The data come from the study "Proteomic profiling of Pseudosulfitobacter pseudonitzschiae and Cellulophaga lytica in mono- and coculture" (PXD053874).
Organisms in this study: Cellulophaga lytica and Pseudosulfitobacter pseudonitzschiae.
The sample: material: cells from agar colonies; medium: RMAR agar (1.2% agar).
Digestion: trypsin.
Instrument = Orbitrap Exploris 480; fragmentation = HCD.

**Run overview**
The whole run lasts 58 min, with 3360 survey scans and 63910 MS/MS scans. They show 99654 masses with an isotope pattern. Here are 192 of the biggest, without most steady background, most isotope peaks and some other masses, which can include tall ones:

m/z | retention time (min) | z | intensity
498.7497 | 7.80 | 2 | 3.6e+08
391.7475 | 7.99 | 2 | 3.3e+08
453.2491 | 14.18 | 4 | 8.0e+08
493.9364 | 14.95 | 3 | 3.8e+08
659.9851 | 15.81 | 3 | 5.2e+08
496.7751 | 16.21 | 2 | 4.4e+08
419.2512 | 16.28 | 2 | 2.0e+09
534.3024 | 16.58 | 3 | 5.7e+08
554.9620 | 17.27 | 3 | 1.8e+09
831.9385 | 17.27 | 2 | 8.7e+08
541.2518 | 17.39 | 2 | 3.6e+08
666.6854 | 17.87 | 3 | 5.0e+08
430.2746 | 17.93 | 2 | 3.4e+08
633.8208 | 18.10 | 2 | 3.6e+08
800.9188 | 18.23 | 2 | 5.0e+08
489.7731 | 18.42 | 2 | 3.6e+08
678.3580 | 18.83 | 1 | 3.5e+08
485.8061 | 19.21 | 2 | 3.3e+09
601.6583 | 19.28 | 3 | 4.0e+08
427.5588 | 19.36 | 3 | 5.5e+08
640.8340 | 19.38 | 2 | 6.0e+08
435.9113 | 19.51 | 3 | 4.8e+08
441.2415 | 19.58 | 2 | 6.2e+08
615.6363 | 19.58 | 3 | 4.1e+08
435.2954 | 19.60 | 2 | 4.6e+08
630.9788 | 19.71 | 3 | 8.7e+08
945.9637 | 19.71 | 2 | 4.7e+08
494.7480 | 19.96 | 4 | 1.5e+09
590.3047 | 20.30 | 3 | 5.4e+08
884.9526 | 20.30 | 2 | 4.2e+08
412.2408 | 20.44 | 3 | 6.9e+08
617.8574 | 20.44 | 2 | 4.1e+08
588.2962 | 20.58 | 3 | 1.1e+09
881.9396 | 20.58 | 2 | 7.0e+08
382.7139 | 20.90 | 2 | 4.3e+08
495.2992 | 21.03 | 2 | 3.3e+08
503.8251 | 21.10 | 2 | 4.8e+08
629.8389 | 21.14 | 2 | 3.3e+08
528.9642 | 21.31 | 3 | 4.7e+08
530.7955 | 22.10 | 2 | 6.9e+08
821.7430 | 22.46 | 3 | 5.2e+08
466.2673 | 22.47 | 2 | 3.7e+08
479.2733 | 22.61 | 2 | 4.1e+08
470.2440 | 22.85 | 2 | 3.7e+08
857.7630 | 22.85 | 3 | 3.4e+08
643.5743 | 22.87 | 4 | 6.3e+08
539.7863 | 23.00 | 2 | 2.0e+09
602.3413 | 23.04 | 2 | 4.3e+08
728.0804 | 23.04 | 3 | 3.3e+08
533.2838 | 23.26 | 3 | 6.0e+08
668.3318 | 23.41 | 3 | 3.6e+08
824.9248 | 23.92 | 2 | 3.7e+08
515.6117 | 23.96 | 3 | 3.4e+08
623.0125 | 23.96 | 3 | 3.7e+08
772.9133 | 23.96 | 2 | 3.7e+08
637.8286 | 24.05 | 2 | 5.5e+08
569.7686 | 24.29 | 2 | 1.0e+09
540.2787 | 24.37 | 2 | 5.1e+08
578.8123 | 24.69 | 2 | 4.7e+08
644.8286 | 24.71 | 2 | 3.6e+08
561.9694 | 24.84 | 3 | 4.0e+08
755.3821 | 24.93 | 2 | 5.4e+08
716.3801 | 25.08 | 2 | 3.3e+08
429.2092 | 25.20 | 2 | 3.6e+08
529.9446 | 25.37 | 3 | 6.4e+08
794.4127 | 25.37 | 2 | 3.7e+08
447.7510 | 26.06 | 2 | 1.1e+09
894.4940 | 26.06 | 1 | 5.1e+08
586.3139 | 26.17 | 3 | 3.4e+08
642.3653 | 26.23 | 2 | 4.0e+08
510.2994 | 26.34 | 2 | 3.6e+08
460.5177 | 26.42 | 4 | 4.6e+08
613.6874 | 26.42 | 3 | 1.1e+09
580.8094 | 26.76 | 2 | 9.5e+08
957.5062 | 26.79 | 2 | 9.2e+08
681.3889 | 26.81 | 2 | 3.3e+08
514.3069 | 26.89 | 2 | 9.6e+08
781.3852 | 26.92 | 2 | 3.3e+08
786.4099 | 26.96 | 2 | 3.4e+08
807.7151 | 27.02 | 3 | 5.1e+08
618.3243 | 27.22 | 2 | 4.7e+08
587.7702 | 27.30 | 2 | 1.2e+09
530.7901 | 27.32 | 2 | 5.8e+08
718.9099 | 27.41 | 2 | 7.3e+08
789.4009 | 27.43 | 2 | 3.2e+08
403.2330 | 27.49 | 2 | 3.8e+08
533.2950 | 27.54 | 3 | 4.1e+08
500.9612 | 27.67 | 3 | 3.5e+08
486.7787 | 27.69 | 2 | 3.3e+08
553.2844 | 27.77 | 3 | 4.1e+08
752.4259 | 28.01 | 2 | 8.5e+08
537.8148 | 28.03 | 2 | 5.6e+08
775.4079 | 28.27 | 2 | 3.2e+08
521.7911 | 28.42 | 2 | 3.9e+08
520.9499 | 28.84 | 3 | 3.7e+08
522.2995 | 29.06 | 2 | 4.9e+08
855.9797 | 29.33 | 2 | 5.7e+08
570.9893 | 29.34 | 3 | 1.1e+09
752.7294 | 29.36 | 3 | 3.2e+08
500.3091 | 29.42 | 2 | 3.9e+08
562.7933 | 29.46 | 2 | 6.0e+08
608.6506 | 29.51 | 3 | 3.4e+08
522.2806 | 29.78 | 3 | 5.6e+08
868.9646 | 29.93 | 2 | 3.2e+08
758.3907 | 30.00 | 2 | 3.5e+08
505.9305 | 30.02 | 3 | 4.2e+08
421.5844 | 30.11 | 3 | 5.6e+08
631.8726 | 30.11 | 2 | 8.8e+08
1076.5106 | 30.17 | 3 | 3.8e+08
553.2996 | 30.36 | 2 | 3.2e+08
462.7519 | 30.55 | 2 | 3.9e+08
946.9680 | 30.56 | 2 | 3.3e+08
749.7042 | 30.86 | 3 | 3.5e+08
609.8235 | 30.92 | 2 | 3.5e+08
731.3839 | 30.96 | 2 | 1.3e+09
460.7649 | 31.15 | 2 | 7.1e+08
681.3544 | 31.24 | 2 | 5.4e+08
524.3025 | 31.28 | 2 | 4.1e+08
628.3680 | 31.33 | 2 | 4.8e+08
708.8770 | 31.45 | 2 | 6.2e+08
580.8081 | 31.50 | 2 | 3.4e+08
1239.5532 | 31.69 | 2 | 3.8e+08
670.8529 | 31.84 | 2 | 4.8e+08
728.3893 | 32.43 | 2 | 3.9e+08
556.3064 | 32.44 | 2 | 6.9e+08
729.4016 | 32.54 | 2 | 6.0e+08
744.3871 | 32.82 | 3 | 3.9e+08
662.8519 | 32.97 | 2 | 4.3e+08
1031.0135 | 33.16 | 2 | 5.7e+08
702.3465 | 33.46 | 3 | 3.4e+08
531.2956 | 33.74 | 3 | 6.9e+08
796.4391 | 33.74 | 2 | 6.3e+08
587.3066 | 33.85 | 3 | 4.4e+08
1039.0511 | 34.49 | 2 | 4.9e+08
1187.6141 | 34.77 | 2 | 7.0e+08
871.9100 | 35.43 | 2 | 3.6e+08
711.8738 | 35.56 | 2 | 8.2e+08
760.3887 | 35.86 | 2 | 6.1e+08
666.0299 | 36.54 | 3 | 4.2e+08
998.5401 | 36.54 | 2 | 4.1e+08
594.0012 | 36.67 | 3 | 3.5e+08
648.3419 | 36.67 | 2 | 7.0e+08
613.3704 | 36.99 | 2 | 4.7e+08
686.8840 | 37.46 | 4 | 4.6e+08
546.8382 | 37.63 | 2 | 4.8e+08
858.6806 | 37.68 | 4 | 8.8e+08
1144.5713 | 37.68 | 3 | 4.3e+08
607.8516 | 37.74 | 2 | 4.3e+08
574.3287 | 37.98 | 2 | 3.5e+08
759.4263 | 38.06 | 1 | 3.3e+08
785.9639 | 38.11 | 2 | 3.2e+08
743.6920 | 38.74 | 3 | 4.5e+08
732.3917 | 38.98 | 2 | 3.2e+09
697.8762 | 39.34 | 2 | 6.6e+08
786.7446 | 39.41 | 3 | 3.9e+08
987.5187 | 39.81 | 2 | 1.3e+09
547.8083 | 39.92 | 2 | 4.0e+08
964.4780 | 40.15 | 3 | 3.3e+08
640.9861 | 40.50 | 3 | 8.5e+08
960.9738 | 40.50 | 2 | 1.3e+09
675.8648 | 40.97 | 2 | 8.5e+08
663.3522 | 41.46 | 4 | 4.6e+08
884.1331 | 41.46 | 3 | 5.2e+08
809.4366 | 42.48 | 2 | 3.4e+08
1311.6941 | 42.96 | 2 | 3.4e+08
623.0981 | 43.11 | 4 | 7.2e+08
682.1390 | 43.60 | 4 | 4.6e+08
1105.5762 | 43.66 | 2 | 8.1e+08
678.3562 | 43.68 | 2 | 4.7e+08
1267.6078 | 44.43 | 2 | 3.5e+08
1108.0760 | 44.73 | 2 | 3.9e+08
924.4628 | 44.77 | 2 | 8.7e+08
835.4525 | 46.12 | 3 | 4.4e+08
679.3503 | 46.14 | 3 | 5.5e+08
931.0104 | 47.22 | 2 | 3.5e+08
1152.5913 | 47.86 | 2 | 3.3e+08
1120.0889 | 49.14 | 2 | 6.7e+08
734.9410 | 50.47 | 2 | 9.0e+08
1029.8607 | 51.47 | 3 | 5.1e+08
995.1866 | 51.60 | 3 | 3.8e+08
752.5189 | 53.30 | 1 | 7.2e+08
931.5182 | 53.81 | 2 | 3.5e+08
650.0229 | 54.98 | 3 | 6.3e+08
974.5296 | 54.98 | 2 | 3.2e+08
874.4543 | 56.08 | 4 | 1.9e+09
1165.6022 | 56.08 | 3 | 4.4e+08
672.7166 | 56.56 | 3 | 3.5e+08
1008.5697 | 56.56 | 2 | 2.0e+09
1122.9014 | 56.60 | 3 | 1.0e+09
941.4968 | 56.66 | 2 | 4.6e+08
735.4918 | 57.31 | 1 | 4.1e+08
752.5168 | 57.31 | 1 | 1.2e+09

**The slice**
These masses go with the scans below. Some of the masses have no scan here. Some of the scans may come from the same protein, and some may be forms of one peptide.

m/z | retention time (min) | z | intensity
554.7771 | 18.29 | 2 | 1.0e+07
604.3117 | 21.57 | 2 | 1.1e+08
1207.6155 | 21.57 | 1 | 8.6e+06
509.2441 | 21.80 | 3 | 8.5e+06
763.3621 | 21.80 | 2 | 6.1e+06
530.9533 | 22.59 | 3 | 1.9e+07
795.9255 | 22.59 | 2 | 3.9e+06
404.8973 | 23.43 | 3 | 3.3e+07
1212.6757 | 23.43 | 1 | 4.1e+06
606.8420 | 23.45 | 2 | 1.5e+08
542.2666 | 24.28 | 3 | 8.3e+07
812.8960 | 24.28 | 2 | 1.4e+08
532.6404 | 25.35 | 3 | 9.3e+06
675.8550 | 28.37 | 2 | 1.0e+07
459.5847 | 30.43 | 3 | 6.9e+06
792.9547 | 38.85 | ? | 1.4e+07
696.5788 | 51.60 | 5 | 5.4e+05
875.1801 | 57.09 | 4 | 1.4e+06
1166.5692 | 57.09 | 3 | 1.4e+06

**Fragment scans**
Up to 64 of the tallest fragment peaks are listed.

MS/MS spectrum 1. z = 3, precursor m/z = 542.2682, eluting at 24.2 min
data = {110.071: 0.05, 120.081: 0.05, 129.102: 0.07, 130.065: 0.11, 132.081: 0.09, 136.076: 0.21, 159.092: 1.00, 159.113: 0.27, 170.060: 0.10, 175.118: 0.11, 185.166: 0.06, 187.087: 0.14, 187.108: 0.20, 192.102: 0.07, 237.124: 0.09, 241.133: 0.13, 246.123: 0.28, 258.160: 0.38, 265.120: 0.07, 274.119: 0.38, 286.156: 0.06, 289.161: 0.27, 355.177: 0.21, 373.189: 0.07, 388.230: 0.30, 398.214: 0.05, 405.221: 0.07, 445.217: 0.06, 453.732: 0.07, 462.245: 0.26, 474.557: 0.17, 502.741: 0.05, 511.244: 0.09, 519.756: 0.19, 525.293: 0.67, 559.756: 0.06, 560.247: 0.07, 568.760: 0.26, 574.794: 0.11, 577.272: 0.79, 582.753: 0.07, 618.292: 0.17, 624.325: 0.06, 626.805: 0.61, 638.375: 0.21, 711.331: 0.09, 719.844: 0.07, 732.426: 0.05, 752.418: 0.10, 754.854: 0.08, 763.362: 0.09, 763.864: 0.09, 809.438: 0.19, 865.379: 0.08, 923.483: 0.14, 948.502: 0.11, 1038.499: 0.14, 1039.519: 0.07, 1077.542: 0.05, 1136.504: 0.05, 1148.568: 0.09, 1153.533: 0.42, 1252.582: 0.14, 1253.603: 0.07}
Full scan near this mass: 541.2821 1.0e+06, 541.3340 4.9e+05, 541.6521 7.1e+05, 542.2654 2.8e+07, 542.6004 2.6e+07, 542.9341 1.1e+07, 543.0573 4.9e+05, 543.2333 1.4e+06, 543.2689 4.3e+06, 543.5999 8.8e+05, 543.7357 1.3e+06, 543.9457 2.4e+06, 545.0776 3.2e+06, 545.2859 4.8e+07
Peptide call: VSWVDDNGNIHVNR (near certain, 99%)
Protein: Glutamate dehydrogenase (Celly_1066, F0REU0)
Annotation:
  175.118 y1 +R
  289.161 y2 +N
  388.230 y3 +V
  525.293 y4 +H
  638.375 y5 +I
  752.418 y6 +N
  809.438 y7 +G
  405.221 y7^2
  923.483 y8 +N
  462.245 y8^2
  1038.499 y9 +D
  519.756 y9^2
  1153.533 y10 +D
  577.272 y10^2
  626.805 y11^2 +V
  719.844 y12^2 +W
  763.362 y13^2 +S
  187.108 b2 +VS
  373.189 b3 +W
  453.732 y8-NH3^2
  511.244 y9-NH3^2
  1136.504 y10-NH3
  568.760 y10-NH3^2
  618.292 y11-NH3^2
  711.331 y12-NH3^2
  754.854 y13-NH3^2
  355.177 b3-H2O
  159.113 a2
  246.123 internal SW-CO
  258.160 internal WV-CO
  274.119 internal SW
  286.156 internal WV
  110.071 H immonium
  159.092 W immonium
  763.864 y13^2 isotope

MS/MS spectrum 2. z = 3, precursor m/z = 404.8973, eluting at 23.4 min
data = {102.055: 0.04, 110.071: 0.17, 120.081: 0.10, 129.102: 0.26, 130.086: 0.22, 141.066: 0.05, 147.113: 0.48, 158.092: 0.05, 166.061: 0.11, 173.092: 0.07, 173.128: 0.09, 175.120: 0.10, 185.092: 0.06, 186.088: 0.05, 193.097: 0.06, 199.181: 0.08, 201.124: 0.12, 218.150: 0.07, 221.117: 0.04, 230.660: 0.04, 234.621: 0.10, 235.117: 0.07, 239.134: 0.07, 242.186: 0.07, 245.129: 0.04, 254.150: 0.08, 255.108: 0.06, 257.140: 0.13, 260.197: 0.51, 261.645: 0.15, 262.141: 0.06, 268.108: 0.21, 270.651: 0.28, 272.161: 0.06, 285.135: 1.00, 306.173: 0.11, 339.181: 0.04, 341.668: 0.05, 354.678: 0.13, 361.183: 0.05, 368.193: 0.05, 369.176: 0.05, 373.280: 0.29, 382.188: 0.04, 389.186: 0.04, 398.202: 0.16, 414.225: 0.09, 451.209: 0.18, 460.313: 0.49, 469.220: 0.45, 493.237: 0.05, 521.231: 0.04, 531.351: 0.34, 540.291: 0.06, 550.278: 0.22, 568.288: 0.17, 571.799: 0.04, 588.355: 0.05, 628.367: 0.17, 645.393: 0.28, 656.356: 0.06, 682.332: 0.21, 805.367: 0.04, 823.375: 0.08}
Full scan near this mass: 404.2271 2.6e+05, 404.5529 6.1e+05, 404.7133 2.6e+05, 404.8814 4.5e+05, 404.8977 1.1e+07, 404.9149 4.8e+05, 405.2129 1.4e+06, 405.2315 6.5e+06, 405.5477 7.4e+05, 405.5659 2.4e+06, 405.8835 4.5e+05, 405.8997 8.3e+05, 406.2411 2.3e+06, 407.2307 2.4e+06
Peptide call: FHPSVNASILK (near certain, 99%)
Protein: Glutamate dehydrogenase (Celly_1066, F0REU0)
Annotation:
  147.113 y1 +K
  260.197 y2 +L
  373.280 y3 +I
  460.313 y4 +S
  230.660 y4^2
  531.351 y5 +A
  645.393 y6 +N
  285.135 b2 +FH
  382.188 b3 +P
  469.220 b4 +S
  568.288 b5 +V
  682.332 b6 +N
  341.668 b6^2
  129.102 y1-H2O
  130.086 y1-NH3
  242.186 y2-H2O
  628.367 y6-NH3
  451.209 b4-H2O
  550.278 b5-H2O
  823.375 b8-NH3
  257.140 a2
  540.291 a5
  158.092 internal NA-CO
  173.128 internal SI-CO
  185.092 internal PS
  186.088 internal NA
  201.124 internal SI
  235.117 internal HP
  254.150 internal ASI-H2O
  272.161 internal ASI
  398.202 internal PSVN
  110.071 H immonium
  120.081 F immonium

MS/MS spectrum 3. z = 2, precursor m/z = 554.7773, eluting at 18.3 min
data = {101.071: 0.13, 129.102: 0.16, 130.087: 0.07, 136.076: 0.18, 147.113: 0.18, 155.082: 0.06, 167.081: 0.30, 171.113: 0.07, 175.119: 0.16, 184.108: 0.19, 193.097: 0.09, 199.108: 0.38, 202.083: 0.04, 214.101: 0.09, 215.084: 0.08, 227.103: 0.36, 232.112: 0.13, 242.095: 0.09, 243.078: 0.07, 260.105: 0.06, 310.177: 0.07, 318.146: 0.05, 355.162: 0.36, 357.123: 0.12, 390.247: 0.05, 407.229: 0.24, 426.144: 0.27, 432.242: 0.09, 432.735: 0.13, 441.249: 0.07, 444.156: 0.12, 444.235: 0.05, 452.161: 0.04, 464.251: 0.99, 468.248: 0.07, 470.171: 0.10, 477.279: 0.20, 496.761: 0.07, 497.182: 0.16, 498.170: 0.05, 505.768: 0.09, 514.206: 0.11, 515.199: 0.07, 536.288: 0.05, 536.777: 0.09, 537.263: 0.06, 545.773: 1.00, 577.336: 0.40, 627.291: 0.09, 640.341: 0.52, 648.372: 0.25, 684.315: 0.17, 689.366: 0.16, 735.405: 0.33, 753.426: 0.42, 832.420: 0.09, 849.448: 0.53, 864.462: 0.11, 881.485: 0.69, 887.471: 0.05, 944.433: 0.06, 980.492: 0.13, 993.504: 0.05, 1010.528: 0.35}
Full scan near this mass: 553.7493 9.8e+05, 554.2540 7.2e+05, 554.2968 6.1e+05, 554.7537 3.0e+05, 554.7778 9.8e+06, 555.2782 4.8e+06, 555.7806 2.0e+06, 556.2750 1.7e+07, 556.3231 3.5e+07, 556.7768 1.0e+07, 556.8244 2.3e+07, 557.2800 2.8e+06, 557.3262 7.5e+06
Peptide call: QMNSAIGPYK (near certain, 99%)
Protein: Glutamate dehydrogenase (Celly_1066, F0REU0)
Annotation:
  147.113 y1 +K
  310.177 y2 +Y
  407.229 y3 +P
  464.251 y4 +G
  577.336 y5 +I
  648.372 y6 +A
  735.405 y7 +S
  849.448 y8 +N
  980.492 y9 +M
  260.105 b2 +QM
  129.102 y1-H2O
  130.087 y1-NH3
  832.420 y8-NH3
  242.095 b2-H2O
  243.078 b2-NH3
  357.123 b3-NH3
  444.156 b4-NH3
  514.206 b5-H2O
  627.291 b6-H2O
  684.315 b7-H2O
  944.433 b9-H2O
  101.071 a1
  232.112 a2
  545.773 precursor-H2O^2
  155.082 internal GP
  171.113 internal IG
  202.083 internal NS
  318.146 internal GPY
  136.076 Y immonium

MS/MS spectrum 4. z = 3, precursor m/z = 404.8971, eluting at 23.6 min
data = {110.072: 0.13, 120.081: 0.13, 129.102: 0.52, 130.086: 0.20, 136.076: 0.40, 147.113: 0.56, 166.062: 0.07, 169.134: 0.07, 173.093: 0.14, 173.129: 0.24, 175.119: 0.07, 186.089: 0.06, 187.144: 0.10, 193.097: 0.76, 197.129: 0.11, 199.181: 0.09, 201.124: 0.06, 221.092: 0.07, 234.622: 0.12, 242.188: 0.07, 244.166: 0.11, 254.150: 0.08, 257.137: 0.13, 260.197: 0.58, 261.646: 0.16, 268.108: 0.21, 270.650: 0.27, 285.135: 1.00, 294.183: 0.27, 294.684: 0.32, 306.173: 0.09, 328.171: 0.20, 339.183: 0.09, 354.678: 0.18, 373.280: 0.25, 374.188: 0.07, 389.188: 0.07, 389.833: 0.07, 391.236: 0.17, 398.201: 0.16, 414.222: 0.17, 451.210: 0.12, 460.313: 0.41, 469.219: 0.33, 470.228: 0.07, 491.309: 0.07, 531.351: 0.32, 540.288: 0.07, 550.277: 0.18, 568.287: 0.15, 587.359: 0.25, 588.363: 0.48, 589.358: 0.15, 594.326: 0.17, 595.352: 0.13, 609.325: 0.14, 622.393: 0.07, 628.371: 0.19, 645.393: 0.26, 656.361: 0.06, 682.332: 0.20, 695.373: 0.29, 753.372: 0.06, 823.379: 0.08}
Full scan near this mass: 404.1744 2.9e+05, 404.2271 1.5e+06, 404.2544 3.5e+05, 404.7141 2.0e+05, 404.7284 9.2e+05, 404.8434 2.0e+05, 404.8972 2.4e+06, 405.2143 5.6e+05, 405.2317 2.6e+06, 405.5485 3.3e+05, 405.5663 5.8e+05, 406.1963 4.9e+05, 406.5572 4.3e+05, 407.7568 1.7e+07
The same precursor as scan 2 and at about the same time. Shared peaks include that scan's b5, b6, y1, y2, y3, y4, y5 and y6.
Peptide call: FHPSVNASILK (near certain, 99%)
Protein: Glutamate dehydrogenase (Celly_1066, F0REU0)
Annotation:
  147.113 y1 +K
  260.197 y2 +L
  373.280 y3 +I
  187.144 y3^2
  460.313 y4 +S
  531.351 y5 +A
  645.393 y6 +N
  285.135 b2 +FH
  469.219 b4 +PS
  568.287 b5 +V
  682.332 b6 +N
  753.372 b7 +A
  129.102 y1-H2O
  130.086 y1-NH3
  242.188 y2-H2O
  628.371 y6-NH3
  451.210 b4-H2O
  550.277 b5-H2O
  823.379 b8-NH3
  257.137 a2
  173.129 internal SI-CO
  186.089 internal NA
  201.124 internal SI
  398.201 internal PSVN
  110.072 H immonium
  120.081 F immonium

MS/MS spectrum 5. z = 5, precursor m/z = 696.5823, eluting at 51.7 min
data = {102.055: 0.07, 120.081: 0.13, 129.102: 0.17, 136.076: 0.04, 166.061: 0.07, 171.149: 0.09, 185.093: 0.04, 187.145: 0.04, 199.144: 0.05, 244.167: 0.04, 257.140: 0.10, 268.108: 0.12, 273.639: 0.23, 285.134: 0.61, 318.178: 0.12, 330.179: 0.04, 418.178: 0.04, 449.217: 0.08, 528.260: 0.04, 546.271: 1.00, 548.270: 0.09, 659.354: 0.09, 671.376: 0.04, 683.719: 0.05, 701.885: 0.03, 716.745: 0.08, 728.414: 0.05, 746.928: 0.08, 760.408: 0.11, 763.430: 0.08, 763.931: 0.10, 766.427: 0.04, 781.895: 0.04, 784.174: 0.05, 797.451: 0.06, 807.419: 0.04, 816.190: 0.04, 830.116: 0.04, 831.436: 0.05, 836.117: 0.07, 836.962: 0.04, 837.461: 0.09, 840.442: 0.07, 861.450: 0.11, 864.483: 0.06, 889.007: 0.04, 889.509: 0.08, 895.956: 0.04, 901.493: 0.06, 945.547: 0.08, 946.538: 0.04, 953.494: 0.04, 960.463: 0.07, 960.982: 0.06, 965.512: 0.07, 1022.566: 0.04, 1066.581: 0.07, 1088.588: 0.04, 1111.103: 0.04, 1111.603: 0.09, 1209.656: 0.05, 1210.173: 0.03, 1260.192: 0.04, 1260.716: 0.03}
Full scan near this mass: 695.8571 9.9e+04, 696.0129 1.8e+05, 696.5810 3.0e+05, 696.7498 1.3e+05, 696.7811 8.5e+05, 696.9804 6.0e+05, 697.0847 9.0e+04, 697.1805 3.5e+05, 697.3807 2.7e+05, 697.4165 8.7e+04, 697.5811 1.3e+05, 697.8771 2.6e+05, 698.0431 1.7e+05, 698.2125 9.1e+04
Peptide call: FHPSVNASILKFLAFEQVFKNSLTTLPMGGGK (near certain, 99%)
Protein: Glutamate dehydrogenase (Celly_1066, F0REU0)
Annotation:
  318.178 y4
  449.217 y5 +M
  546.271 y6 +P
  273.639 y6^2
  659.354 y7 +L
  330.179 y7^2
  760.408 y8 +T
  861.450 y9 +T
  285.134 b2 +FH
  953.494 b9
  1066.581 b10 +L
  671.376 b12^2 +KF
  763.430 b14^2 +LA
  836.962 b15^2 +F
  901.493 b16^2 +E
  965.512 b17^2 +Q
  1088.588 b19^2 +VF
  1209.656 b21^2 +KN
  1111.603 b31^3
  129.102 y1-H2O
  766.427 y15-H2O^2
  257.140 a2
  185.093 internal PS
  102.055 E immonium
  120.081 F immonium
  763.931 b14^2 isotope

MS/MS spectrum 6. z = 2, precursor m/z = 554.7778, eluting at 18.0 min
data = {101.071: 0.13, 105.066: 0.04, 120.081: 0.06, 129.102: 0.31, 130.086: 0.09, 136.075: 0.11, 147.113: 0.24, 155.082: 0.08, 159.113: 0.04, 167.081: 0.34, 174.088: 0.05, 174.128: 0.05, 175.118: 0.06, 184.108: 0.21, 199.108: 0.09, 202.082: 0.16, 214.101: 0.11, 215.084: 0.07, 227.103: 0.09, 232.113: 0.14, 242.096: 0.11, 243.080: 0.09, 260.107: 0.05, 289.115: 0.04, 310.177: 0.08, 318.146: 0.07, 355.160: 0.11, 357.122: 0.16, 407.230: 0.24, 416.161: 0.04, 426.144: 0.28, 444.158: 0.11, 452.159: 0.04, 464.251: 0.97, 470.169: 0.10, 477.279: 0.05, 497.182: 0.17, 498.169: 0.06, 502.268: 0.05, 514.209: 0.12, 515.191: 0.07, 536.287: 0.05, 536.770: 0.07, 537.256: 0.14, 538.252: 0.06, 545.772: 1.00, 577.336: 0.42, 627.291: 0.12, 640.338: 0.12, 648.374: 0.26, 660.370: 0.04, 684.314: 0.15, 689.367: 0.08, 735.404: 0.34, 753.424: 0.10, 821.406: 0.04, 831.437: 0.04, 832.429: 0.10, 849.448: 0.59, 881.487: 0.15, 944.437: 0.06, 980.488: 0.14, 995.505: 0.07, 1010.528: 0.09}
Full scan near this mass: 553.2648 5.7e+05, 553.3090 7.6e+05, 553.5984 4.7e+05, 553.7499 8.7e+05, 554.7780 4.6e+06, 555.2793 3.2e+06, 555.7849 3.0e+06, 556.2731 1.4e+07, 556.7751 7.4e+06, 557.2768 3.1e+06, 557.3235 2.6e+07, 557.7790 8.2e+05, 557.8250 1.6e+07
The same precursor as scan 3 and at about the same time. Recurring here: that scan's y2, y3, y4, y5, y6, y7, y8 and y9.
Peptide call: QMNSAIGPYK (near certain, 99%)
Protein: Glutamate dehydrogenase (Celly_1066, F0REU0)
Annotation:
  147.113 y1 +K
  310.177 y2 +Y
  407.230 y3 +P
  464.251 y4 +G
  577.336 y5 +I
  648.374 y6 +A
  735.404 y7 +S
  849.448 y8 +N
  980.488 y9 +M
  260.107 b2 +QM
  129.102 y1-H2O
  130.086 y1-NH3
  831.437 y8-H2O
  242.096 b2-H2O
  243.080 b2-NH3
  357.122 b3-NH3
  444.158 b4-NH3
  514.209 b5-H2O
  515.191 b5-NH3
  627.291 b6-H2O
  684.314 b7-H2O
  944.437 b9-H2O
  101.071 a1
  232.113 a2
  545.772 precursor-H2O^2
  155.082 internal GP
  174.088 internal NS-CO
  202.082 internal NS
  318.146 internal GPY
  136.075 Y immonium

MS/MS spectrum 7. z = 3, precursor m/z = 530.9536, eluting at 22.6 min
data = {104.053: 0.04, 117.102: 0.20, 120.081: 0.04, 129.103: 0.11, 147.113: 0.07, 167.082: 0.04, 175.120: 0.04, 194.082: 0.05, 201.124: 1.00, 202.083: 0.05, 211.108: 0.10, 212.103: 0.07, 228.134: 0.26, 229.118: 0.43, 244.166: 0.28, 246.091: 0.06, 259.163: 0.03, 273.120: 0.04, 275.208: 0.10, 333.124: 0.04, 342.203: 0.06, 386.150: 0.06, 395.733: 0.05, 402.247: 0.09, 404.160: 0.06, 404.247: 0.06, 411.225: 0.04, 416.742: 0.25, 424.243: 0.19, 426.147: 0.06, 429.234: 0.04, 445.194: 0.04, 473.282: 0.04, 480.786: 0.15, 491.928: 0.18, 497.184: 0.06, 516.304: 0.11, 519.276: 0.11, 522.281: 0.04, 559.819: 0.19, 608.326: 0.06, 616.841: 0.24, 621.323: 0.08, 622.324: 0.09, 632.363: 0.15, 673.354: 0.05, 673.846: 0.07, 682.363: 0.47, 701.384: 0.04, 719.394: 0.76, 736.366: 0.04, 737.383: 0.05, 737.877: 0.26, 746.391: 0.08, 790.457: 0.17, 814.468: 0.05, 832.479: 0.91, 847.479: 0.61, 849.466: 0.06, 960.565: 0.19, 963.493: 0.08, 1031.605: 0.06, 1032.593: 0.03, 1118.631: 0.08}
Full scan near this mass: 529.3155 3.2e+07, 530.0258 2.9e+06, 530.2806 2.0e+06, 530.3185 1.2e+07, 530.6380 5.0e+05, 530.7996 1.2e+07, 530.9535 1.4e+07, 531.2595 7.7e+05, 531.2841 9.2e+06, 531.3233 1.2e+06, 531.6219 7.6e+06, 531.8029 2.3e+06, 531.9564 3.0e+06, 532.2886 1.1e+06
Peptide call: VQMNSAIGPYKGGLR (near certain, 99%)
Protein: Glutamate dehydrogenase (Celly_1066, F0REU0)
Annotation:
  175.120 y1 +R
  402.247 y4 +GGL
  790.457 y7 +PYK
  395.733 y7^2
  847.479 y8 +G
  424.243 y8^2
  960.565 y9 +I
  480.786 y9^2
  1031.605 y10 +A
  516.304 y10^2
  1118.631 y11 +S
  559.819 y11^2
  616.841 y12^2 +N
  682.363 y13^2 +M
  746.391 y14^2 +Q
  228.134 b2 +VQ
  608.326 y12-NH3^2
  673.354 y13-H2O^2
  673.846 y13-NH3^2
  737.383 y14-H2O^2
  737.877 y14-NH3^2
  211.108 b2-NH3
  273.120 internal NSA
  333.124 internal MNS
  404.160 internal MNSA
  104.053 M immonium

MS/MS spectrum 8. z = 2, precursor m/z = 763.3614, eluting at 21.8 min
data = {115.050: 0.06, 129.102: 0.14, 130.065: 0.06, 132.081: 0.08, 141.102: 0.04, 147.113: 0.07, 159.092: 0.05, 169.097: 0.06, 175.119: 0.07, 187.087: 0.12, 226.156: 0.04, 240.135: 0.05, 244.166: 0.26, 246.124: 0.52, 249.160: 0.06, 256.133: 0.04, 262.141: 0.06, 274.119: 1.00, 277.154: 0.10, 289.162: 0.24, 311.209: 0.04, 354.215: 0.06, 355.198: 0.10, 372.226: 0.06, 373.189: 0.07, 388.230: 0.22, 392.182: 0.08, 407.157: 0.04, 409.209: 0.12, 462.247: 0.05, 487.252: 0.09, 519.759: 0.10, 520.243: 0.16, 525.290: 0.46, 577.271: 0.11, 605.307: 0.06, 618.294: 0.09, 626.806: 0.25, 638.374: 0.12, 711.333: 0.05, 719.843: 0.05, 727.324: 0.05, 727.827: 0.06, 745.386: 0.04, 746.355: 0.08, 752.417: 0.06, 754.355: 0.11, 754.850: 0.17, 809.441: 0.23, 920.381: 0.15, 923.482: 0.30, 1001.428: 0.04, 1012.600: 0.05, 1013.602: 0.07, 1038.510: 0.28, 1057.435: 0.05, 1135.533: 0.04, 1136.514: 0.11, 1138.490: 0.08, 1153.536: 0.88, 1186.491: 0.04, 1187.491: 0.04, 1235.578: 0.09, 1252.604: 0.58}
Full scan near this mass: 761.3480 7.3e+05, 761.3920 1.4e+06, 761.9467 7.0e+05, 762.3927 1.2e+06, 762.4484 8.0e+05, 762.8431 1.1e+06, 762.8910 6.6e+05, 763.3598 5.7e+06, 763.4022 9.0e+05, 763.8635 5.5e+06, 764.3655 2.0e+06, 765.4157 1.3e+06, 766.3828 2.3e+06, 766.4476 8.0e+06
Against scan 1, this peptide measures about 99.07 Da lighter. The peaks in common include scan 1's y8, y8^2, y9, y9^2, y10, y10^2, y11^2 and y12^2. Moved by the same mass: scan 1's b3 to 274.119 (b2 here).
Peptide call: SWVDDNGNIHVNR (near certain, 99%)
Protein: Glutamate dehydrogenase (Celly_1066, F0REU0)
Annotation:
  175.119 y1 +R
  289.162 y2 +N
  388.230 y3 +V
  525.290 y4 +H
  638.374 y5 +I
  752.417 y6 +N
  809.441 y7 +G
  923.482 y8 +N
  462.247 y8^2
  1038.510 y9 +D
  519.759 y9^2
  1153.536 y10 +D
  577.271 y10^2
  1252.604 y11 +V
  626.806 y11^2
  719.843 y12^2 +W
  274.119 b2 +SW
  373.189 b3 +V
  1001.428 b9
  1138.490 b10 +H
  1135.533 y10-H2O
  1136.514 y10-NH3
  1235.578 y11-NH3
  618.294 y11-NH3^2
  711.333 y12-NH3^2
  246.124 a2
  754.355 precursor-H2O^2
  754.850 precursor-NH3^2
  159.092 W immonium

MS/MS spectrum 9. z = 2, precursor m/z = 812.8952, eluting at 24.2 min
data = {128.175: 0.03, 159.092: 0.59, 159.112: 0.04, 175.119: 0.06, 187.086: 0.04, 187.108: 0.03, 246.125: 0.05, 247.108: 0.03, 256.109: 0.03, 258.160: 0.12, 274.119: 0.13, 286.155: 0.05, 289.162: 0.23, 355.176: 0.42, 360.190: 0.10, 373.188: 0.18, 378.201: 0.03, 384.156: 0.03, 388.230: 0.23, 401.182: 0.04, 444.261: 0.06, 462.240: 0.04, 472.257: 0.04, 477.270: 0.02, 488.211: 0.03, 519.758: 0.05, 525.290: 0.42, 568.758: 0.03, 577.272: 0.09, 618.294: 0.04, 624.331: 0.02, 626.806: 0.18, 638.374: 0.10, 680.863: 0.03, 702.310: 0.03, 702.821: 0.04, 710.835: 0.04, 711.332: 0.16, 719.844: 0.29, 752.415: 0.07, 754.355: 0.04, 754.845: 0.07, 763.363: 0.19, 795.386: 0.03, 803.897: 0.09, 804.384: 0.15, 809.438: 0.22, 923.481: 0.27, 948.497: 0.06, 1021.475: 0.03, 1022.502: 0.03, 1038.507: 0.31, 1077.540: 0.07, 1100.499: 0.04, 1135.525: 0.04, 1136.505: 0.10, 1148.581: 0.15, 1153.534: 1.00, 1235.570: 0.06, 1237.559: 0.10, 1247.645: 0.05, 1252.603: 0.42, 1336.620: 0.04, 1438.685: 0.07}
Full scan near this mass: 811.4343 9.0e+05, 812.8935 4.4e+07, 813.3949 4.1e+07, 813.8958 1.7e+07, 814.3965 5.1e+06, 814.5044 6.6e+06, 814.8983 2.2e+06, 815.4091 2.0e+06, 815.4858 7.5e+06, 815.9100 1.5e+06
The same neutral mass as scan 1, at another charge and at about the same time. The peaks in common include scan 1's y8^2, y9, y9^2, y10, y10^2, y11^2, y12^2 and y13^2.
Peptide call: VSWVDDNGNIHVNR (near certain, 99%)
Protein: Glutamate dehydrogenase (Celly_1066, F0REU0)
Annotation:
  175.119 y1 +R
  289.162 y2 +N
  388.230 y3 +V
  525.290 y4 +H
  638.374 y5 +I
  752.415 y6 +N
  809.438 y7 +G
  923.481 y8 +N
  462.240 y8^2
  1038.507 y9 +D
  519.758 y9^2
  1153.534 y10 +D
  577.272 y10^2
  1252.603 y11 +V
  626.806 y11^2
  1438.685 y12 +W
  719.844 y12^2
  763.363 y13^2 +S
  187.108 b2 +VS
  373.188 b3 +W
  472.257 b4 +V
  702.310 b6 +DD
  1100.499 b10
  1237.559 b11 +H
  1336.620 b12 +V
  1021.475 y9-NH3
  1135.525 y10-H2O
  1136.505 y10-NH3
  568.758 y10-NH3^2
  1235.570 y11-NH3
  618.294 y11-NH3^2
  710.835 y12-H2O^2
  711.332 y12-NH3^2
  754.355 y13-H2O^2
  754.845 y13-NH3^2
  355.176 b3-H2O
  159.112 a2
  444.261 a4
  803.897 precursor-H2O^2
  804.384 precursor-NH3^2
  246.125 internal SW-CO
  256.109 internal SW-H2O
  258.160 internal WV-CO
  274.119 internal SW
  286.155 internal WV
  401.182 internal WVD
  488.211 internal SWVD
  159.092 W immonium
Likely co-fragmented peptide: YTLVAESEADLKTGK [z=2] - b3 378.201, b4 477.270, y9 948.497, y10 1077.540, y11 1148.581, y12 1247.645

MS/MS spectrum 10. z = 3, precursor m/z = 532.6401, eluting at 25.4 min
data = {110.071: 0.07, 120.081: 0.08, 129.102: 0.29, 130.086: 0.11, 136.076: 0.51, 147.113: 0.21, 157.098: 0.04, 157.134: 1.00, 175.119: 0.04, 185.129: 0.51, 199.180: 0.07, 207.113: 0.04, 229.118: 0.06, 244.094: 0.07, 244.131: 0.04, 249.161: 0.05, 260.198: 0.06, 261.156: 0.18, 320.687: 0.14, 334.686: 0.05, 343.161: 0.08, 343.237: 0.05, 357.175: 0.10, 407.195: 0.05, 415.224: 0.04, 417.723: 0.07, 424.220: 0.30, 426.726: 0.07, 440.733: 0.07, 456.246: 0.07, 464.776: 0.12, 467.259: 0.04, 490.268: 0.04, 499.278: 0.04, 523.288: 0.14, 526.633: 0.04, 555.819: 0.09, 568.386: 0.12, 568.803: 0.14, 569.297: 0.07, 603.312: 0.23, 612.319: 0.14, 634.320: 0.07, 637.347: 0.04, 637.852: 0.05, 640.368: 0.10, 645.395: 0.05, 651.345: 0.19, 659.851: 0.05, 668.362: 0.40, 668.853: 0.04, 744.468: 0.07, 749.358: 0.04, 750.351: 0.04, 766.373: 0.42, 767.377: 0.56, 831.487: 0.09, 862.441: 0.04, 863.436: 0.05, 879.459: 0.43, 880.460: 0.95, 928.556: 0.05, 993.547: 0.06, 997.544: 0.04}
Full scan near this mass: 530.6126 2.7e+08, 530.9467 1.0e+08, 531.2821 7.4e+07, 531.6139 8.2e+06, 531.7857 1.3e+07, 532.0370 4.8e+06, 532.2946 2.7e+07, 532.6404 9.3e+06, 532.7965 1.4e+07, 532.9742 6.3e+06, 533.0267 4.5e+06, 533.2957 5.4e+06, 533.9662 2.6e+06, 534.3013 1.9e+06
Relative to scan 2, this peptide measures about 383.23 Da heavier. Recurring here: scan 2's y1, y2 and y6. Shifted by that mass: scan 2's b2 to 668.362 (b6 here).
Peptide call: GGLRFHPSVNASILK (near certain, 99%)
Protein: Glutamate dehydrogenase (Celly_1066, F0REU0)
Annotation:
  147.113 y1 +K
  260.198 y2 +L
  645.395 y6
  744.468 y7 +V
  831.487 y8 +S
  928.556 y9 +P
  464.776 y9^2
  668.362 b6
  334.686 b6^2
  426.726 b8^2 +PS
  568.803 b11^2 +VNA
  612.319 b12^2 +S
  668.853 b13^2 +I
  129.102 y1-H2O
  130.086 y1-NH3
  651.345 b6-NH3
  417.723 b8-H2O^2
  467.259 b9-H2O^2
  603.312 b12-H2O^2
  659.851 b13-H2O^2
  526.633 precursor-H2O^3
  110.071 H immonium
  120.081 F immonium
Likely co-fragmented peptide: ALLDQVYNK [z=2] - b2 185.129, y2 261.156, y3 424.220, y4 523.288, b6 640.368, y6 766.373, y7 879.459

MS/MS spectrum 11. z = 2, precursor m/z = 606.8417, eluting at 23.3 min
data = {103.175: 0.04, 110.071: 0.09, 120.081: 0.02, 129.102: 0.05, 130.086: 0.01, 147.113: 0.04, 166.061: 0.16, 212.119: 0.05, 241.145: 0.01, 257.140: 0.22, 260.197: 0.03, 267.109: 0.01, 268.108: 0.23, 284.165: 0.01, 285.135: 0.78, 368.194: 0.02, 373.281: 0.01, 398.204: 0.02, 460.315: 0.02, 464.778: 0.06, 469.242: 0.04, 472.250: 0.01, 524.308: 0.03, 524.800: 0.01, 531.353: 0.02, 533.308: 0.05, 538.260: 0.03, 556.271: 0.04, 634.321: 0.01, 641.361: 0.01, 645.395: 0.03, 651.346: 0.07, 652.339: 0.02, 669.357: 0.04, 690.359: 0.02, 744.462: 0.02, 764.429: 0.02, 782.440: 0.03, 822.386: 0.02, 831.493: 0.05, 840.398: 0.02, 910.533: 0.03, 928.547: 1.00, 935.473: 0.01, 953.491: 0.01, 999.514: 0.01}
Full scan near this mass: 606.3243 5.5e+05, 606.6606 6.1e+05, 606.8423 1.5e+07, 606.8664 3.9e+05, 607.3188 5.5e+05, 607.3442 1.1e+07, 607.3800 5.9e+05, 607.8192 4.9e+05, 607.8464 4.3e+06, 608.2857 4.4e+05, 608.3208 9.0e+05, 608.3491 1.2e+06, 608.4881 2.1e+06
The same neutral mass as scan 4, at another charge and at about the same time. Recurring here: that scan's b2, y1, y2, y3, y4, y5 and y6.
Peptide call: FHPSVNASILK (near certain, 99%)
Protein: Glutamate dehydrogenase (Celly_1066, F0REU0)
Annotation:
  147.113 y1 +K
  260.197 y2 +L
  373.281 y3 +I
  460.315 y4 +S
  531.353 y5 +A
  645.395 y6 +N
  744.462 y7 +V
  831.493 y8 +S
  928.547 y9 +P
  464.778 y9^2
  533.308 y10^2 +H
  285.135 b2 +FH
  840.398 b8
  953.491 b9 +I
  129.102 y1-H2O
  130.086 y1-NH3
  910.533 y9-H2O
  822.386 b8-H2O
  935.473 b9-H2O
  257.140 a2
  398.204 internal PSVN
  469.242 internal PSVNA
  556.271 internal PSVNAS
  110.071 H immonium
  120.081 F immonium

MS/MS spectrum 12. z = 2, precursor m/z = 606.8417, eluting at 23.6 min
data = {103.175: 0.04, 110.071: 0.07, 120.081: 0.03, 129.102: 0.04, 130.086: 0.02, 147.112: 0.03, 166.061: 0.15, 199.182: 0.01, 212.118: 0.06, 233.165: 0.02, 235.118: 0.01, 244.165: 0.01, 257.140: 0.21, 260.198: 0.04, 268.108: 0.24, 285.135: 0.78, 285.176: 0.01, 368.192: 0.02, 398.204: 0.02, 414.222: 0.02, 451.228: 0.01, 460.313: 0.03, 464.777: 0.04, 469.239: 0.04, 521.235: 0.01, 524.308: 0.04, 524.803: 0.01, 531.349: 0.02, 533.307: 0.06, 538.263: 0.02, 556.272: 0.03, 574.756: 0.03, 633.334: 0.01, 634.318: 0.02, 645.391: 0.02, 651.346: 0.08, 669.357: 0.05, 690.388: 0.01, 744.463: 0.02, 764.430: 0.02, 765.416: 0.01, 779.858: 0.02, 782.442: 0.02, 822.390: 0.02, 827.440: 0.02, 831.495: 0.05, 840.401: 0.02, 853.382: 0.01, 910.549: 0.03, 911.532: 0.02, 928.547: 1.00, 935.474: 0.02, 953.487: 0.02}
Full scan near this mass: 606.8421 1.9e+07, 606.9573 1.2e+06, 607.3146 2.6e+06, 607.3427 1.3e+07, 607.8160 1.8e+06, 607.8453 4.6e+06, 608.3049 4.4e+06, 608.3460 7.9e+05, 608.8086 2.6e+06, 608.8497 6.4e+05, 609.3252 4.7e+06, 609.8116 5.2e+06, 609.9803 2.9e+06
The same precursor as scan 11 and at about the same time. The peaks in common include that scan's y4, y5, y6, y7, y8, y9, y9^2 and y10^2.
Peptide call: FHPSVNASILK (near certain, 99%)
Protein: Glutamate dehydrogenase (Celly_1066, F0REU0)
Annotation:
  147.112 y1 +K
  260.198 y2 +L
  460.313 y4 +SI
  531.349 y5 +A
  645.391 y6 +N
  744.463 y7 +V
  831.495 y8 +S
  928.547 y9 +P
  464.777 y9^2
  533.307 y10^2 +H
  285.135 b2 +FH
  840.401 b8
  953.487 b9 +I
  129.102 y1-H2O
  130.086 y1-NH3
  822.390 b8-H2O
  935.474 b9-H2O
  257.140 a2
  235.118 internal HP
  398.204 internal PSVN
  469.239 internal PSVNA
  556.272 internal PSVNAS
  110.071 H immonium
  120.081 F immonium

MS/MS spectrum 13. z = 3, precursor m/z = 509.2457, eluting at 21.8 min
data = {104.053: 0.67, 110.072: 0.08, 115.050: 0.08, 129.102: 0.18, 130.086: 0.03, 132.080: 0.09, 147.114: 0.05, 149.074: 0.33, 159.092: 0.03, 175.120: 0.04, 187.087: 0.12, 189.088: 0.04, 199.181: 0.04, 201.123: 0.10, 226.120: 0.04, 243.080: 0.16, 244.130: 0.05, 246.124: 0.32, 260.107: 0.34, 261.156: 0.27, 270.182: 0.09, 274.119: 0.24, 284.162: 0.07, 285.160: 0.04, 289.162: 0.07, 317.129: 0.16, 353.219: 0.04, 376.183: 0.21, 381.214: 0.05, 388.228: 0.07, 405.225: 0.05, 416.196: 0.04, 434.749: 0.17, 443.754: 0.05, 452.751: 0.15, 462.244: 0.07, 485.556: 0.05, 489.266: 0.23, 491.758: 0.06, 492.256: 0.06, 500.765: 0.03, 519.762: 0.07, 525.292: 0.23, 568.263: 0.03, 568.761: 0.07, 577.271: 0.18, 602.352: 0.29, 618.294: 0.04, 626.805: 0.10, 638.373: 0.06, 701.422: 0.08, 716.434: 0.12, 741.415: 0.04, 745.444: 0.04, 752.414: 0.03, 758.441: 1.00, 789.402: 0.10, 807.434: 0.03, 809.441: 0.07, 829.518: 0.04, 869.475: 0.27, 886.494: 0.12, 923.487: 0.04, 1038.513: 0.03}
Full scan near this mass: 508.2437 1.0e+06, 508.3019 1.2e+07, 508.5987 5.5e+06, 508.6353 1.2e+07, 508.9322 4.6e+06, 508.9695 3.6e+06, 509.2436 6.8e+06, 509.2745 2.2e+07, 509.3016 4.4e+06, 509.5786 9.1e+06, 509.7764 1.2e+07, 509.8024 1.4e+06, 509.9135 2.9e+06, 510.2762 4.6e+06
Same neutral mass as scan 8, at another charge and at about the same time. Recurring here: that scan's y6, y7, y8, y8^2, y9, y9^2, y10^2 and y11^2.
Peptide call: SWVDDNGNIHVNR (near certain, 99%)
Protein: Glutamate dehydrogenase (Celly_1066, F0REU0)
Annotation:
  175.120 y1 +R
  289.162 y2 +N
  388.228 y3 +V
  525.292 y4 +H
  638.373 y5 +I
  752.414 y6 +N
  809.441 y7 +G
  405.225 y7^2
  923.487 y8 +N
  462.244 y8^2
  1038.513 y9 +D
  519.762 y9^2
  577.271 y10^2 +D
  626.805 y11^2 +V
  274.119 b2 +SW
  568.263 y10-H2O^2
  568.761 y10-NH3^2
  618.294 y11-NH3^2
  246.124 a2
  110.072 H immonium
  159.092 W immonium

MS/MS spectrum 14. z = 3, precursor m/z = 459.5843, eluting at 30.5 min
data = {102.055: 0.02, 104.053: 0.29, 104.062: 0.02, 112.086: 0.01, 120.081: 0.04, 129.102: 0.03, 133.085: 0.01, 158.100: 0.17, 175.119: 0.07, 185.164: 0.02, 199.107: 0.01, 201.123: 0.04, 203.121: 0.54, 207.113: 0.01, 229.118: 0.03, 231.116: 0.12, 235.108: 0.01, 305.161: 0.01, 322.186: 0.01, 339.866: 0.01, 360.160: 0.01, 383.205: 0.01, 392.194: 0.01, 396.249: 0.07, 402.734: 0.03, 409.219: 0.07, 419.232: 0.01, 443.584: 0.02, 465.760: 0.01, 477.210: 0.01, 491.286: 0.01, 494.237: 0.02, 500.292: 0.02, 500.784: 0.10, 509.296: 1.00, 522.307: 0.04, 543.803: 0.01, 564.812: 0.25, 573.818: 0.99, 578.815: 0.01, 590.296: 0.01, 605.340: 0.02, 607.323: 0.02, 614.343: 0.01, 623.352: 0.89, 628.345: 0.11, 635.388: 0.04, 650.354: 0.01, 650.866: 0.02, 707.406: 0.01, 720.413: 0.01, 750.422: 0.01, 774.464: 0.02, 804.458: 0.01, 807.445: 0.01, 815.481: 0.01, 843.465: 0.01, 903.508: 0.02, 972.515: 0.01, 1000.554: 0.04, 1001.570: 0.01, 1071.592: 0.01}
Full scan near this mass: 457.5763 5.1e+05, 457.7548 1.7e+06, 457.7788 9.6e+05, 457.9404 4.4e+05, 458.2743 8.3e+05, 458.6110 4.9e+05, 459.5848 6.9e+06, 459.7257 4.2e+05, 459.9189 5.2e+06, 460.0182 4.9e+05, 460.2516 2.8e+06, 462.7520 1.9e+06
Peptide call: MVEPERLISFR (near certain, 99%)
Protein: Glutamate dehydrogenase (Celly_1066, F0REU0)
Annotation:
  175.119 y1 +R
  322.186 y2 +F
  409.219 y3 +S
  522.307 y4 +I
  635.388 y5 +L
  396.249 y6^2 +R
  509.296 y8^2 +PE
  339.866 y8^3
  573.818 y9^2 +E
  623.352 y10^2 +V
  231.116 b2 +MV
  360.160 b3 +E
  305.161 y2-NH3
  392.194 y3-NH3
  774.464 y6-NH3
  903.508 y7-NH3
  1000.554 y8-NH3
  500.292 y8-H2O^2
  500.784 y8-NH3^2
  564.812 y9-H2O^2
  614.343 y10-H2O^2
  203.121 a2
  201.123 internal IS
  207.113 internal SF-CO
  229.118 internal VE
  235.108 internal SF
  383.205 internal PER
  102.055 E immonium
  104.053 M immonium
  112.086 R-NH3 immonium
  120.081 F immonium

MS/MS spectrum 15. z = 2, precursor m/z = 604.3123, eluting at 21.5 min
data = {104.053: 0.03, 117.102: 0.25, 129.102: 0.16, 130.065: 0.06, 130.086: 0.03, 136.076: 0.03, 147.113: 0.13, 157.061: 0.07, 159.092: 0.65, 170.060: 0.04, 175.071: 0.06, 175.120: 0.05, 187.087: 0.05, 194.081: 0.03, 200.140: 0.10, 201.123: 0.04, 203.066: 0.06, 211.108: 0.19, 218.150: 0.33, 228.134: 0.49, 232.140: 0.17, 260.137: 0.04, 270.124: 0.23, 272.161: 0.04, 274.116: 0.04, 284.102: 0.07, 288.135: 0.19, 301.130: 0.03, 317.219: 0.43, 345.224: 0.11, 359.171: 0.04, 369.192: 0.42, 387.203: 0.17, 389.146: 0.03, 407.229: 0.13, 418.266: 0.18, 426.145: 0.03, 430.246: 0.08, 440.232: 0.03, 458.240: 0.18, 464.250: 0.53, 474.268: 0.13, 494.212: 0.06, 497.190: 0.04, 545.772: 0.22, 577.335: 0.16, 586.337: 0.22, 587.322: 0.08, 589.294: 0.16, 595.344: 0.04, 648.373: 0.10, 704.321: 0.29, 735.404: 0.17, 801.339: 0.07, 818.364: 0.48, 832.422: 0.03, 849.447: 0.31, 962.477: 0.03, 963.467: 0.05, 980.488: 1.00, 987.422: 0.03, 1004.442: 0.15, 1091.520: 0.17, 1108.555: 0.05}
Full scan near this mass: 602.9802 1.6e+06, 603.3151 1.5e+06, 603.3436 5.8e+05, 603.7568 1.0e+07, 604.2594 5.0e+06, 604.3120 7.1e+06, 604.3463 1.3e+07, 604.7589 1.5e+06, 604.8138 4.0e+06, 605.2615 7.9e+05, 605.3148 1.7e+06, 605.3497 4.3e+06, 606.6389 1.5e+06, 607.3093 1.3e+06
Against scan 6, this peptide measures about 99.07 Da heavier. Recurring here: that scan's y1, y3, y4, y5, y6, y7, y8 and y9. Shifted by that mass: that scan's b2 to 359.171 (b3 here).
Peptide call: VQMNSAIGPYK (near certain, 99%)
Protein: Glutamate dehydrogenase (Celly_1066, F0REU0)
Annotation:
  147.113 y1 +K
  407.229 y3 +PY
  464.250 y4 +G
  577.335 y5 +I
  648.373 y6 +A
  735.404 y7 +S
  849.447 y8 +N
  980.488 y9 +M
  1108.555 y10 +Q
  228.134 b2 +VQ
  359.171 b3 +M
  129.102 y1-H2O
  130.086 y1-NH3
  832.422 y8-NH3
  962.477 y9-H2O
  963.467 y9-NH3
  1091.520 y10-NH3
  545.772 y10-H2O^2
  211.108 b2-NH3
  200.140 a2
  272.161 internal SAI
  104.053 M immonium
  136.076 Y immonium

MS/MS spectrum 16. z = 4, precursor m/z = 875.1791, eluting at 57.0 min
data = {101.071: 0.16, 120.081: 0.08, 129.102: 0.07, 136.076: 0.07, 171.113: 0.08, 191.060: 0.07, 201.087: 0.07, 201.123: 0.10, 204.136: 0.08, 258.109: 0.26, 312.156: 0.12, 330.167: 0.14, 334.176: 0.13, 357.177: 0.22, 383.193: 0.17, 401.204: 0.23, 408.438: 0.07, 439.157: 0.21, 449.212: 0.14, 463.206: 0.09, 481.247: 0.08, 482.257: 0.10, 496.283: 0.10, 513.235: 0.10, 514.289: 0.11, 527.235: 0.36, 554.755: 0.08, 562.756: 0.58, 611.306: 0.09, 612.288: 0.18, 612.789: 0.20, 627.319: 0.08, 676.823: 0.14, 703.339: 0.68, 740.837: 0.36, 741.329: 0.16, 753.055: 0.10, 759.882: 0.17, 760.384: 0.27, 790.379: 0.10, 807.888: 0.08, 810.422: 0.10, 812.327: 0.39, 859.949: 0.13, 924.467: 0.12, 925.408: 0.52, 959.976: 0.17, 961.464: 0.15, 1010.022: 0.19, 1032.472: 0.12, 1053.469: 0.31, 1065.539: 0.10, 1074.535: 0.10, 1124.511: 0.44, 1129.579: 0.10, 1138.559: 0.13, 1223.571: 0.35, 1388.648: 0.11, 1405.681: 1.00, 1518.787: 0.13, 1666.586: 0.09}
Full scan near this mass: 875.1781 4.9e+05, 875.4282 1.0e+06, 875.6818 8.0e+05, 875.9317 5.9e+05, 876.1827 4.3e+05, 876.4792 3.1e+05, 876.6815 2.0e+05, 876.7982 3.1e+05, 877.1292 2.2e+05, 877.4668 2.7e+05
Peptide call: N[+0.9840]GHEPEFIQAVQEVAETVIPYIADHDIYNGK (very likely, 90%)
Protein: Glutamate dehydrogenase (Celly_1066, F0REU0)
Annotation:
  204.136 y2 +GK
  481.247 y4 +YN
  1032.472 y9
  1405.681 y12 +PYI
  703.339 y12^2
  1518.787 y13 +I
  759.882 y13^2
  859.949 y15^2 +TV
  924.467 y16^2 +E
  959.976 y17^2 +A
  439.157 b4
  812.327 b7 +PEF
  925.408 b8 +I
  463.206 b8^2
  1053.469 b9 +Q
  527.235 b9^2
  1124.511 b10 +A
  562.756 b10^2
  1223.571 b11 +V
  612.288 b11^2
  740.837 b13^2 +QE
  790.379 b14^2 +V
  129.102 y1-H2O
  1388.648 y12-NH3
  1065.539 y19-NH3^2
  171.113 internal AV
  201.087 internal AE
  201.123 internal TV
  258.109 internal QE
  312.156 internal ETV-H2O
  330.167 internal ETV
  357.177 internal VQE
  401.204 internal VAET
  101.071 Q immonium
  120.081 F immonium
  136.076 Y immonium
  612.789 b11^2 isotope
  760.384 y13^2 isotope

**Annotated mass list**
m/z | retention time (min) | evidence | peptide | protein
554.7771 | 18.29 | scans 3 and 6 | QMNSAIGPYK | Glutamate dehydrogenase (F0REU0)
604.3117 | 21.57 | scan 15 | VQMNSAIGPYK | Glutamate dehydrogenase (F0REU0)
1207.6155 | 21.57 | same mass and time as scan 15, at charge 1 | VQMNSAIGPYK | Glutamate dehydrogenase (F0REU0)
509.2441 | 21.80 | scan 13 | SWVDDNGNIHVNR | Glutamate dehydrogenase (F0REU0)
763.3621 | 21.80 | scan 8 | SWVDDNGNIHVNR | Glutamate dehydrogenase (F0REU0)
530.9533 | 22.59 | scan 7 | VQMNSAIGPYKGGLR | Glutamate dehydrogenase (F0REU0)
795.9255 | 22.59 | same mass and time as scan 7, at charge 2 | VQMNSAIGPYKGGLR | Glutamate dehydrogenase (F0REU0)
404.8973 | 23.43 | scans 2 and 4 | FHPSVNASILK | Glutamate dehydrogenase (F0REU0)
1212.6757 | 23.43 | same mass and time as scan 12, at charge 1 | FHPSVNASILK | Glutamate dehydrogenase (F0REU0)
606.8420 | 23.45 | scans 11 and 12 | FHPSVNASILK | Glutamate dehydrogenase (F0REU0)
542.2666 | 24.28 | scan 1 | VSWVDDNGNIHVNR | Glutamate dehydrogenase (F0REU0)
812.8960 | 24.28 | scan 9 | VSWVDDNGNIHVNR | Glutamate dehydrogenase (F0REU0)
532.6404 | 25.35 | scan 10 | GGLRFHPSVNASILK | Glutamate dehydrogenase (F0REU0)
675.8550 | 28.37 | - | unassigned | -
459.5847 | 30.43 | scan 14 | MVEPERLISFR | Glutamate dehydrogenase (F0REU0)
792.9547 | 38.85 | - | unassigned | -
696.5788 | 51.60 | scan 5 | FHPSVNASILKFLAFEQVFKNSLTTLPMGGGK | Glutamate dehydrogenase (F0REU0)
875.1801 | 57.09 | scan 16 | N[+0.9840]GHEPEFIQAVQEVAETVIPYIADHDIYNGK | Glutamate dehydrogenase (F0REU0)
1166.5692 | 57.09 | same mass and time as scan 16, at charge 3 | N[+0.9840]GHEPEFIQAVQEVAETVIPYIADHDIYNGK | Glutamate dehydrogenase (F0REU0)

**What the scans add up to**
- Scans 1, 2, 3, 4, 5, 6, 7, 8, 9, 10, 11, 12, 13, 14, 15 and 16: 10 peptides of Glutamate dehydrogenase (Celly_1066, F0REU0). These scans cover residues 16-46, 52-76 and 80-126 of its 447 residues.